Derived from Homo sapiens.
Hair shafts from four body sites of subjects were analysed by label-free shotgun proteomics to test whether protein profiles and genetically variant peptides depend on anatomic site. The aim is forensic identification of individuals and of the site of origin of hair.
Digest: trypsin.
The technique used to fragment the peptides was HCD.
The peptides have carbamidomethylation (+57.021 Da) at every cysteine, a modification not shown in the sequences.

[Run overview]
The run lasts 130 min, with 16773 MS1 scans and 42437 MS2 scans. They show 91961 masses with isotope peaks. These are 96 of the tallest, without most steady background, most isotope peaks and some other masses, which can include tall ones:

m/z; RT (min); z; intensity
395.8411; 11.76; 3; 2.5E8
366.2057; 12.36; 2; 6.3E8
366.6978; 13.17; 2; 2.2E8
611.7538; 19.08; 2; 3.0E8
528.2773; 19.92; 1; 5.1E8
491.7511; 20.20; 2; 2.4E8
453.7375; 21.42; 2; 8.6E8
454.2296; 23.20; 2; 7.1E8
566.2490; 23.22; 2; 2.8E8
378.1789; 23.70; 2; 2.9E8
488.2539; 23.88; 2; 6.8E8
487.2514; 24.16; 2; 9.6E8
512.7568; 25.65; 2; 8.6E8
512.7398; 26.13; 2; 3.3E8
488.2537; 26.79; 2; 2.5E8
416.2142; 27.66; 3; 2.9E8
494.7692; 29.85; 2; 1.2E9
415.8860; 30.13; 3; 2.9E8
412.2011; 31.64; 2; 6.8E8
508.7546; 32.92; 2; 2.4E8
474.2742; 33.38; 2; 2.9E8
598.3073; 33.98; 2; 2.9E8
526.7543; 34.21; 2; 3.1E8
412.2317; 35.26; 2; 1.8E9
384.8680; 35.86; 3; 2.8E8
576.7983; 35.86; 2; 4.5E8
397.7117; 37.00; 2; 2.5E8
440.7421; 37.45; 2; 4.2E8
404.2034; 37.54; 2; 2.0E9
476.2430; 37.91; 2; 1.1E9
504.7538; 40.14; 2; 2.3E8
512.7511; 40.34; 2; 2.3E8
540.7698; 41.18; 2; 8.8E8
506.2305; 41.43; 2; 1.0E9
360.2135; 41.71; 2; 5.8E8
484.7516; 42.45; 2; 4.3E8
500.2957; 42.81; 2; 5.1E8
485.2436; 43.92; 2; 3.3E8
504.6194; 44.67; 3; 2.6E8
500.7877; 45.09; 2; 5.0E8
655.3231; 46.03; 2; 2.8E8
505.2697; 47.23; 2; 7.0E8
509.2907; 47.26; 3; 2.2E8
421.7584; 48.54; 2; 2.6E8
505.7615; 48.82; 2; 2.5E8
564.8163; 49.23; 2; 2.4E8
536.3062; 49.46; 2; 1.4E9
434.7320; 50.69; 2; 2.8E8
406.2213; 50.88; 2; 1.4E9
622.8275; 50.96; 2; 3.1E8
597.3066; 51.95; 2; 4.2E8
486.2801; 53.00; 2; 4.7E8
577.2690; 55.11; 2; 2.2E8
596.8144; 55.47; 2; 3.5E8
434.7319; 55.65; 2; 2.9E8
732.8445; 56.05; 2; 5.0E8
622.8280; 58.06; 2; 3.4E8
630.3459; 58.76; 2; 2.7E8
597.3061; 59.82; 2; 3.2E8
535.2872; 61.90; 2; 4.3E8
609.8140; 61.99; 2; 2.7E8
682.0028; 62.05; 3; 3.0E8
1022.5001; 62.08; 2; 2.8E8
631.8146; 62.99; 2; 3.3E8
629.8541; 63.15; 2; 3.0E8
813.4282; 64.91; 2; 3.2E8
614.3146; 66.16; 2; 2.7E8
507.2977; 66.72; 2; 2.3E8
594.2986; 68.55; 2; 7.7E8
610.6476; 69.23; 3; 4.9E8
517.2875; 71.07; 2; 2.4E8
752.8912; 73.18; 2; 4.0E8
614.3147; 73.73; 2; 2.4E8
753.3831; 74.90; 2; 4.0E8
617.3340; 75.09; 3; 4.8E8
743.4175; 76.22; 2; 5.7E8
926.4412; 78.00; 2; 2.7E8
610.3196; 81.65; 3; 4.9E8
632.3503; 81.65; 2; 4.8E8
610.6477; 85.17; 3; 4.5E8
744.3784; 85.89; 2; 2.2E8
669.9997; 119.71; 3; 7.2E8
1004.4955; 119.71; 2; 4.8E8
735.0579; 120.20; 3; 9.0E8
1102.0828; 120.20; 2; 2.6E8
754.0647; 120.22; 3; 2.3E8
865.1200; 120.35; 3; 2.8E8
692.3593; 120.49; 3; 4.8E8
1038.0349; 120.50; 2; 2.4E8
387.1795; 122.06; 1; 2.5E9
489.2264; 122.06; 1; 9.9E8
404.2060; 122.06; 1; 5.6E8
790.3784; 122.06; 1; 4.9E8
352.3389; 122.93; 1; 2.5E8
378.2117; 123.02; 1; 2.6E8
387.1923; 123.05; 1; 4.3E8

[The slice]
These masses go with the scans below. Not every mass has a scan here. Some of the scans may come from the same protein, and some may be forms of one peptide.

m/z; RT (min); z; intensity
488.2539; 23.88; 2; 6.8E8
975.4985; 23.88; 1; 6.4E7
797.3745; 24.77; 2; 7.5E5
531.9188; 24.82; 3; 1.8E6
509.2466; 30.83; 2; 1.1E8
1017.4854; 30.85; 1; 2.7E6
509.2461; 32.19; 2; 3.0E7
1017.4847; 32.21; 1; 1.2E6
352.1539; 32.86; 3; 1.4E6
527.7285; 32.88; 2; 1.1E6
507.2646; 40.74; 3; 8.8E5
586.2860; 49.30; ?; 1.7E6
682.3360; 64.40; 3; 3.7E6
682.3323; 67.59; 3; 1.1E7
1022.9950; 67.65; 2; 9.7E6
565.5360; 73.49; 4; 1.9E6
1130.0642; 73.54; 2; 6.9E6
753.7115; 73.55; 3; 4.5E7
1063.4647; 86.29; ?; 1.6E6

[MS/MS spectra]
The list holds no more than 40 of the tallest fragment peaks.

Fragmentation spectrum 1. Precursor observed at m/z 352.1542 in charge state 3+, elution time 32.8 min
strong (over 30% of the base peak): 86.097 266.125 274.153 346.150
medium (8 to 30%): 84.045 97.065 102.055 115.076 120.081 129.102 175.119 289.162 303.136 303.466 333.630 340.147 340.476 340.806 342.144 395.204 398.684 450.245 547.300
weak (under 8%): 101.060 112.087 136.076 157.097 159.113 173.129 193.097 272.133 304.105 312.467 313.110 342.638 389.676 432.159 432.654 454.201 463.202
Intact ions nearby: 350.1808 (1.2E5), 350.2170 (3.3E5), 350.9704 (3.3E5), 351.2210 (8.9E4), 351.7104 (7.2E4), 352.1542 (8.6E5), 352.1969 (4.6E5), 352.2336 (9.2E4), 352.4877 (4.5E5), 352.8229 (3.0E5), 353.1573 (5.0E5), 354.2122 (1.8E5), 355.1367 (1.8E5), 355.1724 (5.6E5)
Matched peaks: {"y1+ +R": 175.119, "y2+ +N": 289.162, "y5++ +NE[+37.9469]L": 342.144, "y6++ +I": 398.684, "y6+++": 266.125, "y7++ +E": 463.202, "y2-NH3+": 272.133, "y5-NH3++": 333.630, "y6-H2O++": 389.676, "y7-H2O++": 454.201, "a1+": 102.055, "precursor-H2O+++": 346.150, "Imm-E-H2O": 84.045, "Imm-L/I": 86.097, "Imm-R-NH3": 112.087}
Sequences that fit:
1) EEINELNR + a calcium ion in place of two protons (+37.947 Da) (site open) | 90%
Protein: Keratin, type II cuticular Hb6 (KRT86, O43790) (or a close relative)

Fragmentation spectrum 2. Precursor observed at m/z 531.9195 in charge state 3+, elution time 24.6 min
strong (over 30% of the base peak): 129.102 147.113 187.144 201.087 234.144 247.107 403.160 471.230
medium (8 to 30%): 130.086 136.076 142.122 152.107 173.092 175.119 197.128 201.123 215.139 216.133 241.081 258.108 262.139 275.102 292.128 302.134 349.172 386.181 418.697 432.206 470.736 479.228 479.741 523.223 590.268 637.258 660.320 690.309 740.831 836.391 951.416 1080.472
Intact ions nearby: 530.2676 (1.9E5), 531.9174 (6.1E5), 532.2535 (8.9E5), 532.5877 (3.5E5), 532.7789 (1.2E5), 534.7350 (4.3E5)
Matched peaks: {"y1+ +K": 147.113, "y2+ +S": 234.144, "y3+ +N[+0.9840]": 349.172, "y5+ +CQ": 637.258, "y7+ +AK": 836.391, "y7++": 418.697, "y8+ +N[+0.9840]": 951.416, "y10++ +VE": 590.268, "y12++ +AE": 690.309, "y13++ +T": 740.831, "b2+ +LT": 215.139, "y1-H2O+": 129.102, "y1-NH3+": 130.086, "y2-H2O+": 216.133, "b2-H2O+": 197.128, "b9-NH3++": 470.736, "a2+": 187.144, "int TA": 173.092, "int AE": 201.087, "int TAE": 302.134}
Sequences that fit:
1) LTAEVEN[+0.9840]AKCQN[+0.9840]SK | 98%
Protein: Keratin, type II cuticular Hb6 (KRT86, O43790) (or a close relative)

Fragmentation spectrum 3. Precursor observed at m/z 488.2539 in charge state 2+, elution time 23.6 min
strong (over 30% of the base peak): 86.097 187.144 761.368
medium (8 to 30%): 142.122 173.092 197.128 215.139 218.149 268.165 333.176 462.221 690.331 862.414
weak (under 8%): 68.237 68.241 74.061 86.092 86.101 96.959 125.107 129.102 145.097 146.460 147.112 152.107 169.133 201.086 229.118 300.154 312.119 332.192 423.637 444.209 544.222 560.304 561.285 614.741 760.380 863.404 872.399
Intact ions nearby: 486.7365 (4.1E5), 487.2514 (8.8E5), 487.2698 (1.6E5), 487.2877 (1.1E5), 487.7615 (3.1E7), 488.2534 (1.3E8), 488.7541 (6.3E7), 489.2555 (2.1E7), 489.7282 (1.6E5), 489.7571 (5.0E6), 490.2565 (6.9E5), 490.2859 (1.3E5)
Compared with scan 2, this peptide measures about 618.24 Da lighter. Recurring here: scan 2's b2+ and y1+. Moved by the same mass: that scan's y7+ to 218.149 (y2+ here), y8+ to 333.176 (y3+ here).
Matched peaks: {"y1+ +K": 147.112, "y2+ +A": 218.149, "y3+ +N[+0.9840]": 333.176, "y4+ +E": 462.221, "y5+ +V": 561.285, "y6+ +E": 690.331, "y7+ +A": 761.368, "y8+ +T": 862.414, "b2+ +LT": 215.139, "y1-H2O+": 129.102, "y4-H2O+": 444.209, "b2-H2O+": 197.128, "b3-H2O+": 268.165, "a2+": 187.144, "int TA-CO": 145.097, "int TA": 173.092, "int AE": 201.086, "int EV": 229.118, "int AEV": 300.154, "Imm-T": 74.061, "Imm-L/I": 86.097}
Sequences that fit:
1) LTAEVEN[+0.9840]AK | 98%
Protein: Keratin, type II cuticular Hb6 (KRT86, O43790) (or a close relative)

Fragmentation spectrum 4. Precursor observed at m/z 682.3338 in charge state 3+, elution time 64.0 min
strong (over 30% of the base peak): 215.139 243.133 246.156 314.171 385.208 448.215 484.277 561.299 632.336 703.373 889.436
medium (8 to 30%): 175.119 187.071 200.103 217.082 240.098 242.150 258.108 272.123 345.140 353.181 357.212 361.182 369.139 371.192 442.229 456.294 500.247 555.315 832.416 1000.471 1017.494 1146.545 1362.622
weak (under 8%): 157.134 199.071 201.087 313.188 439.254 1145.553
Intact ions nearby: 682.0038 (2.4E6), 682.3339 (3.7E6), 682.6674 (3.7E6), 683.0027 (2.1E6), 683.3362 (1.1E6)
Matched peaks: {"y1+ +R": 175.119, "y2+ +A": 246.156, "y3+ +D": 361.182, "y4+ +S": 448.215, "y5+ +L": 561.299, "y6+ +A": 632.336, "y7+ +A": 703.373, "y8+ +E": 832.416, "y9+ +G": 889.436, "y10+ +Q": 1017.494, "y11+ +Q": 1145.553, "b2+ +LE": 243.133, "b3+ +A": 314.171, "b4+ +A": 385.208, "b5+ +V": 484.277, "b6+ +A": 555.315, "y10-NH3+": 1000.471, "y10-H2O++": 500.247, "a2+": 215.139, "a4+": 357.212, "int GE": 187.071, "int SE-H2O": 199.071, "int AQ": 200.103, "int EA": 201.087, "int SE": 217.082, "int EQ-H2O": 240.098, "int AAV": 242.150, "int EQ": 258.108, "int EAA": 272.123, "int AAVA": 313.188, "int QSE": 345.140, "int EAAV": 371.192}
Sequences that fit:
1) LEAAVAQSEQQGEAALSDAR via the M+1 peak | 55%
2) LEAAVAQSEQ[+0.9840]QGEAALSDAR | 20%
3) LEAAVAQ[+0.9840]SEQQGEAALSDAR | 15%
Protein: Keratin, type II cuticular Hb6 (KRT86, O43790) (or a close relative)

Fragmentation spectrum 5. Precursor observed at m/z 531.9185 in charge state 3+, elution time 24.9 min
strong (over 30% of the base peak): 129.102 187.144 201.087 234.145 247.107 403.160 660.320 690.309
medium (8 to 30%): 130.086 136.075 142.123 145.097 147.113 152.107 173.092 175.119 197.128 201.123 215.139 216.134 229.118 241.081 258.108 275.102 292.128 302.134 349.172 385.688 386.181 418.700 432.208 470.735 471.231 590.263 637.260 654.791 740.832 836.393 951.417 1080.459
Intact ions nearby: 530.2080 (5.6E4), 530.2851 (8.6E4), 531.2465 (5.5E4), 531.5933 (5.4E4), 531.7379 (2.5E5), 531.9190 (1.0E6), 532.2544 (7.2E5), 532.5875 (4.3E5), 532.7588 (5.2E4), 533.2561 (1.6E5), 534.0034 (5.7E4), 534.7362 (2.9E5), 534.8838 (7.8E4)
The same precursor as scan 2 and at about the same time. The peaks in common include scan 2's y3+, y5+, y7+, y7++, y8+, y10++, y12++ and y13++.
Matched peaks: {"y1+ +K": 147.113, "y2+ +S": 234.145, "y3+ +N[+0.9840]": 349.172, "y5+ +CQ": 637.260, "y7+ +AK": 836.393, "y7++": 418.700, "y8+ +N[+0.9840]": 951.417, "y9+ +E": 1080.459, "y10++ +V": 590.263, "y11++ +E": 654.791, "y12++ +A": 690.309, "y13++ +T": 740.832, "b2+ +LT": 215.139, "y1-H2O+": 129.102, "y1-NH3+": 130.086, "y2-H2O+": 216.134, "b2-H2O+": 197.128, "b9-NH3++": 470.735, "a2+": 187.144, "int TA-CO": 145.097, "int TA": 173.092, "int AE": 201.087, "int EV-CO": 201.123, "int EV": 229.118, "int TAE": 302.134}
Sequences that fit:
1) LTAEVEN[+0.9840]AKCQN[+0.9840]SK | 98%
Protein: Keratin, type II cuticular Hb6 (KRT86, O43790) (or a close relative)

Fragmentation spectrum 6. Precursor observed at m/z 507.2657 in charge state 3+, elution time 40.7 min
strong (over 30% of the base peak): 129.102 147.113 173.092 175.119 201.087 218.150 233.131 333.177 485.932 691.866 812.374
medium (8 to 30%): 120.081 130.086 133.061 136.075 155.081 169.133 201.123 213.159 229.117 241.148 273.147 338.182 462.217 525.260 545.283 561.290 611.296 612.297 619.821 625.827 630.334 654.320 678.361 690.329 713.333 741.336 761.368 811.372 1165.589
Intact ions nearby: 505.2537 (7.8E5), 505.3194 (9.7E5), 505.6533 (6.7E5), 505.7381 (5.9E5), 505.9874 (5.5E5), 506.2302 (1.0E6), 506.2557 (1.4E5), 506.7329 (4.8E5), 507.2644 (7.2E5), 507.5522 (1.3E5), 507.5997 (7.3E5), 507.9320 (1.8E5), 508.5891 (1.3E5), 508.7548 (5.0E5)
Relative to scan 3, this peptide measures about 544.28 Da heavier. Recurring here: scan 3's y1+, y2+, y3+, y4+, y5+, y6+ and y7+.
Matched peaks: {"y1+ +K": 147.113, "y2+ +A": 218.150, "y3+ +N[+0.9840]": 333.177, "y4+ +E": 462.217, "y5+ +V": 561.290, "y6+ +E": 690.329, "y7+ +A": 761.368, "y11++": 630.334, "b4+": 545.283, "b4++": 273.147, "y1-H2O+": 129.102, "y1-NH3+": 130.086, "y2-NH3+": 201.123, "y12-NH3++": 678.361, "a2+": 233.131, "precursor-CH4SO+++": 485.932}
Sequences that fit:
1) M[+15.9949]IQRLTAEVEN[+0.9840]AK | 99%
Protein: Keratin, type II cuticular Hb6 (KRT86, O43790) (or a close relative)

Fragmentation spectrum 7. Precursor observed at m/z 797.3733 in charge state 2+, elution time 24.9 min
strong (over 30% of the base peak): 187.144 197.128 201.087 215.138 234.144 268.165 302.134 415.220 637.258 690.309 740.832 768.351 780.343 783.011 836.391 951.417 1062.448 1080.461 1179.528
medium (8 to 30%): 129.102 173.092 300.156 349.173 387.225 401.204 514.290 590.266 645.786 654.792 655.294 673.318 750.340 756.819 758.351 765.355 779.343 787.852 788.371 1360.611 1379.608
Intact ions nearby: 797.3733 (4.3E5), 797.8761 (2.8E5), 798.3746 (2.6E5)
Same neutral mass as scan 5, at another charge and at about the same time. The peaks in common include that scan's y5+, y7+, y8+, y9+, y10++, y11++, y12++ and y13++.
Matched peaks: {"y2+ +SK": 234.144, "y3+ +N[+0.9840]": 349.173, "y5+ +CQ": 637.258, "y6+ +K": 765.355, "y7+ +A": 836.391, "y8+ +N[+0.9840]": 951.417, "y9+ +E": 1080.461, "y10+ +V": 1179.528, "y10++": 590.266, "y11++ +E": 654.792, "y12+ +A": 1379.608, "y12++": 690.309, "y13++ +T": 740.832, "b2+ +LT": 215.138, "b4+ +AE": 415.220, "b5+ +V": 514.290, "b7+ +EN[+0.9840]": 758.351, "b12+": 1360.611, "y1-H2O+": 129.102, "y9-H2O+": 1062.448, "y11-H2O++": 645.786, "b2-H2O+": 197.128, "b3-H2O+": 268.165, "a2+": 187.144, "a4+": 387.225, "precursor-H2O++": 788.371, "int TA": 173.092, "int AE": 201.087, "int AEV": 300.156, "int TAE": 302.134, "int TAEV": 401.204, "y11++ M+1": 655.294}
Sequences that fit:
1) LTAEVEN[+0.9840]AKCQN[+0.9840]SK | 98%
Protein: Keratin, type II cuticular Hb6 (KRT86, O43790) (or a close relative)

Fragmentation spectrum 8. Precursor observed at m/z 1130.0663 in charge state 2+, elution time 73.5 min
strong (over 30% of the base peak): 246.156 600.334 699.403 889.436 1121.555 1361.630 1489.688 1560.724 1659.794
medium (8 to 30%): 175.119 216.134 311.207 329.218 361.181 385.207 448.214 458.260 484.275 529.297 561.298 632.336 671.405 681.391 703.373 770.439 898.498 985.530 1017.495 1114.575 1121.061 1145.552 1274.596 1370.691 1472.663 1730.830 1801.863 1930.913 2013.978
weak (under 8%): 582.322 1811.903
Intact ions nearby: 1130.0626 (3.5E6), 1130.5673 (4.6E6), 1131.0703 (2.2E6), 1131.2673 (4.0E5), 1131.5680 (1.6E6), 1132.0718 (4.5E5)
Matched peaks: {"y1+ +R": 175.119, "y2+ +A": 246.156, "y3+ +D": 361.181, "y4+ +S": 448.214, "y5+ +L": 561.298, "y6+ +A": 632.336, "y7+ +A": 703.373, "y9+ +GE": 889.436, "y10+ +Q": 1017.495, "y11+ +Q": 1145.552, "y12+ +E": 1274.596, "y13+ +S": 1361.630, "y14+ +Q": 1489.688, "y15+ +A": 1560.724, "y16+ +V": 1659.794, "y17+ +A": 1730.830, "y18+ +A": 1801.863, "y19+ +E": 1930.913, "b2+ +SK": 216.134, "b3+ +L": 329.218, "b4+ +E": 458.260, "b5+ +A": 529.297, "b6+ +A": 600.334, "b7+ +V": 699.403, "b8+ +A": 770.439, "b9+ +Q": 898.498, "b10+ +S": 985.530, "b11+ +E": 1114.575, "b13+ +QQ": 1370.691, "b18+": 1811.903, "b20+ +SD": 2013.978, "y14-NH3+": 1472.663, "b3-H2O+": 311.207, "b6-H2O+": 582.322, "b7-H2O+": 681.391, "a7+": 671.405, "precursor-H2O++": 1121.061, "precursor-NH3++": 1121.555, "int LEAA": 385.207}
Sequences that fit:
1) SKLEAAVAQSEQQGEAALSDAR | 99%
Protein: Keratin, type II cuticular Hb6 (KRT86, O43790) (or a close relative)

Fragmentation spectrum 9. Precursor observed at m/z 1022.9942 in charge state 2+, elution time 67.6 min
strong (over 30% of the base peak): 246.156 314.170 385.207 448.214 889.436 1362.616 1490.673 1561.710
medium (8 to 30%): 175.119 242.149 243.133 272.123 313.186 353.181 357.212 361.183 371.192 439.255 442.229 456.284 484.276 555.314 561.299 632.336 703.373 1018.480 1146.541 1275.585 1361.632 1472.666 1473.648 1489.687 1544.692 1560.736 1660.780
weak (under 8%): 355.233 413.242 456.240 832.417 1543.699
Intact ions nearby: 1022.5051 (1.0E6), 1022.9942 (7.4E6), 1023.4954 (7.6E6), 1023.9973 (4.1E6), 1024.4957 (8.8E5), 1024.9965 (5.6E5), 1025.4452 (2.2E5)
Relative to scan 8, this peptide measures about 214.14 Da lighter. Shared peaks include scan 8's y1+, y2+, y3+, y4+, y5+, y6+, y7+ and y9+.
Matched peaks: {"y1+ +R": 175.119, "y2+ +A": 246.156, "y3+ +D": 361.183, "y4+ +S": 448.214, "y5+ +L": 561.299, "y6+ +A": 632.336, "y7+ +A": 703.373, "y8+ +E": 832.417, "y9+ +G": 889.436, "y10+ +Q[+0.9840]": 1018.480, "y11+ +Q": 1146.541, "y12+ +E": 1275.585, "y13+ +S": 1362.616, "y14+ +Q": 1490.673, "y15+ +A": 1561.710, "y16+ +V": 1660.780, "b2+ +LE": 243.133, "b3+ +A": 314.170, "b4+ +A": 385.207, "b5+ +V": 484.276, "b6+ +A": 555.314, "y14-H2O+": 1472.666, "y14-NH3+": 1473.648, "y15-H2O+": 1543.699, "y15-NH3+": 1544.692, "a4+": 357.212, "a5+": 456.284, "int AAV": 242.149, "int EAA": 272.123, "int AAVA": 313.186, "int EAAV": 371.192}
Sequences that fit:
1) LEAAVAQSEQQ[+0.9840]GEAALSDAR | 98%
Protein: Keratin, type II cuticular Hb6 (KRT86, O43790) (or a close relative)

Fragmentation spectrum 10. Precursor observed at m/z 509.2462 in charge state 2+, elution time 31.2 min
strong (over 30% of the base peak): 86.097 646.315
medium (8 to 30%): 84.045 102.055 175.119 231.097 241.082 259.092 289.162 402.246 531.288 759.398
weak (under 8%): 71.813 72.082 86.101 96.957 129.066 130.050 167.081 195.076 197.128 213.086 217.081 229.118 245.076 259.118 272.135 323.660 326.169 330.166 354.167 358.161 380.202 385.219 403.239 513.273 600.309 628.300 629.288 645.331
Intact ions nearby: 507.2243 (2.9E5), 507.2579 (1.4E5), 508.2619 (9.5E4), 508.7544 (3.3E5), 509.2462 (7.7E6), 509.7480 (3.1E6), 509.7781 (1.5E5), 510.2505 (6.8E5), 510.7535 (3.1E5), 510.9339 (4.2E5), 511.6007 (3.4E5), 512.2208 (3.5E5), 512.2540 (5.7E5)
Against scan 1, the neutral mass is about 36.96 Da lighter. Recurring here: scan 1's y1+ and y2+. Moved by the same mass, divided by the ion's charge: that scan's y5++ to 323.660, y6++ to 380.202.
Matched peaks: {"y1+ +R": 175.119, "y2+ +N": 289.162, "y3+ +L": 402.246, "y4+ +E": 531.288, "y5+ +N[+0.9840]": 646.315, "y5++": 323.660, "y6+ +I": 759.398, "y6++": 380.202, "b2+ +EE": 259.092, "y2-NH3+": 272.135, "y3-NH3+": 385.219, "y4-H2O+": 513.273, "y5-H2O+": 628.300, "y5-NH3+": 629.288, "b2-H2O+": 241.082, "b3-H2O+": 354.167, "a1+": 102.055, "a2+": 231.097, "int N[+0.9840]E-CO": 217.081, "int IN[+0.9840]": 229.118, "int N[+0.9840]E": 245.076, "int EIN[+0.9840]": 358.161, "Imm-E-H2O": 84.045, "Imm-L/I": 86.097}
Sequences that fit:
1) EEIN[+0.9840]ELNR | 99%
Protein: Keratin, type II cuticular Hb6 (KRT86, O43790) (or a close relative)

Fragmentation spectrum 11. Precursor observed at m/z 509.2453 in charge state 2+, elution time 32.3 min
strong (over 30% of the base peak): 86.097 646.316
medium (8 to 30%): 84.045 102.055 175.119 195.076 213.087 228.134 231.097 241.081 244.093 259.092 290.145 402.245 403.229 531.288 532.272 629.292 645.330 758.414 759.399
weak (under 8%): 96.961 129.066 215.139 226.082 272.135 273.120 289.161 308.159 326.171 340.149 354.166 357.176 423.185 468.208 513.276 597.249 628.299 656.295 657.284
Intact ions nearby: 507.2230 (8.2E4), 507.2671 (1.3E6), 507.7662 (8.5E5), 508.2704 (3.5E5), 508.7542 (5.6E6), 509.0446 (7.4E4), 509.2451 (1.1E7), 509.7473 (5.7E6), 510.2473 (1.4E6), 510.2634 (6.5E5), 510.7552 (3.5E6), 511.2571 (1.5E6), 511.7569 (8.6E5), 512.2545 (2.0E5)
Same precursor as scan 10. A modification may sit on another residue here, which would move the fragments between the two sites. Shared peaks include that scan's b2+, y1+, y5+ and y6+.
Matched peaks: {"y1+ +R": 175.119, "y2+ +N[+0.9840]": 290.145, "y3+ +L": 403.229, "y4+ +E": 532.272, "y5+ +N": 646.316, "y6+ +I": 759.399, "b2+ +EE": 259.092, "y2-H2O+": 272.135, "y2-NH3+": 273.120, "y5-H2O+": 628.299, "y5-NH3+": 629.292, "b2-H2O+": 241.081, "b3-H2O+": 354.166, "b4-H2O+": 468.208, "b5-H2O+": 597.249, "a1+": 102.055, "a2+": 231.097, "int NE-H2O": 226.082, "int IN": 228.134, "int NE": 244.093, "int EIN": 357.176, "Imm-E-H2O": 84.045, "Imm-L/I": 86.097}
Sequences that fit:
1) EEINELN[+0.9840]R | 90%
2) EEIN[+0.9840]ELNR | 10%
The site of the modification is ambiguous.
Protein: Keratin, type II cuticular Hb6 (KRT86, O43790) (or a close relative)

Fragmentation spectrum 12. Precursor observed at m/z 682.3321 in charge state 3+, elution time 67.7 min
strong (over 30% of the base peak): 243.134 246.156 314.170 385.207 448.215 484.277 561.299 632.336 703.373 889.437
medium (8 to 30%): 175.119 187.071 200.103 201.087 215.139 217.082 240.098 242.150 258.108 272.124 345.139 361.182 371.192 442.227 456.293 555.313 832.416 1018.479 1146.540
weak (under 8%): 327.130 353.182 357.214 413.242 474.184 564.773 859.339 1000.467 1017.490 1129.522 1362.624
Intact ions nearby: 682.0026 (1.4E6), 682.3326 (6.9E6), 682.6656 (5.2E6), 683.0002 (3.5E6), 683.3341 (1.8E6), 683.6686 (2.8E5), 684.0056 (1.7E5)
Same neutral mass as scan 9, at another charge and at about the same time. The peaks in common include scan 9's y4+, y5+, y6+, y7+, y8+, y9+, y10+ and y11+.
Matched peaks: {"y1+ +R": 175.119, "y2+ +A": 246.156, "y3+ +D": 361.182, "y4+ +S": 448.215, "y5+ +L": 561.299, "y6+ +A": 632.336, "y7+ +A": 703.373, "y8+ +E": 832.416, "y9+ +G": 889.437, "y10+ +Q[+0.9840]": 1018.479, "y11+ +Q": 1146.540, "b2+ +LE": 243.134, "b3+ +A": 314.170, "b4+ +A": 385.207, "b5+ +V": 484.277, "b6+ +A": 555.313, "y10-H2O+": 1000.467, "y11-H2O++": 564.773, "a2+": 215.139, "a4+": 357.214, "int Q[+0.9840]G": 187.071, "int AQ": 200.103, "int EA": 201.087, "int SE": 217.082, "int EQ-H2O": 240.098, "int AAV": 242.150, "int EQ": 258.108, "int EAA": 272.124, "int QSE-H2O": 327.130, "int QSE": 345.139, "int EAAV": 371.192, "int SEQQ[+0.9840]": 474.184}
Sequences that fit:
1) LEAAVAQSEQQ[+0.9840]GEAALSDAR | 90%
2) LEAAVAQSEQ[+0.9840]QGEAALSDAR | 10%
The site of the modification is ambiguous.
Protein: Keratin, type II cuticular Hb6 (KRT86, O43790) (or a close relative)

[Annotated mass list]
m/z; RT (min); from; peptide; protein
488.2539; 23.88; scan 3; LTAEVEN[+0.9840]AK; KRT86 (or a close relative)
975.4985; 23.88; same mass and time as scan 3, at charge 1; LTAEVEN[+0.9840]AK; KRT86 (or a close relative)
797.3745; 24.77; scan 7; LTAEVEN[+0.9840]AKCQN[+0.9840]SK; KRT86 (or a close relative)
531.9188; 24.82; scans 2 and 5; LTAEVEN[+0.9840]AKCQN[+0.9840]SK; KRT86 (or a close relative)
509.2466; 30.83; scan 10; EEIN[+0.9840]ELNR; KRT86 (or a close relative)
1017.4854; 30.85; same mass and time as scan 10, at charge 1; EEIN[+0.9840]ELNR; KRT86 (or a close relative)
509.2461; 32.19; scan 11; EEINELN[+0.9840]R (site uncertain); KRT86 (or a close relative)
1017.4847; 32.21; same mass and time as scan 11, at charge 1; EEINELN[+0.9840]R (site uncertain); KRT86 (or a close relative)
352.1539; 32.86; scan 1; EEINELNR with a calcium ion in place of two protons (+37.947 Da); the site is not settled; KRT86 (or a close relative)
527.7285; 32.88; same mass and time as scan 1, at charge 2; EEINELNR with a calcium ion in place of two protons (+37.947 Da) (unlocalised); KRT86 (or a close relative)
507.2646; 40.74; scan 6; M[+15.9949]IQRLTAEVEN[+0.9840]AK; KRT86 (or a close relative)
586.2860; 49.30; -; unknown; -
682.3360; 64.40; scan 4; LEAAVAQSEQQGEAALSDAR via the M+1 peak (modification uncertain); KRT86 (or a close relative)
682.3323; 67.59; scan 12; LEAAVAQSEQQ[+0.9840]GEAALSDAR (site uncertain); KRT86 (or a close relative)
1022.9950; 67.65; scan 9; LEAAVAQSEQQ[+0.9840]GEAALSDAR; KRT86 (or a close relative)
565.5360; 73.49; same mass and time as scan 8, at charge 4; SKLEAAVAQSEQQGEAALSDAR; KRT86 (or a close relative)
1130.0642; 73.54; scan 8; SKLEAAVAQSEQQGEAALSDAR; KRT86 (or a close relative)
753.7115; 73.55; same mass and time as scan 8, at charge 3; SKLEAAVAQSEQQGEAALSDAR; KRT86 (or a close relative)
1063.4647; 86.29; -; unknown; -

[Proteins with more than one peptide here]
- Scans 1, 2, 3, 4, 5, 6, 7, 8, 9, 10, 11 and 12: 6 peptides of Keratin, type II cuticular Hb6 (KRT86, O43790). These scans cover residues 320-365 of its 486 residues. Each could also come from a close relative.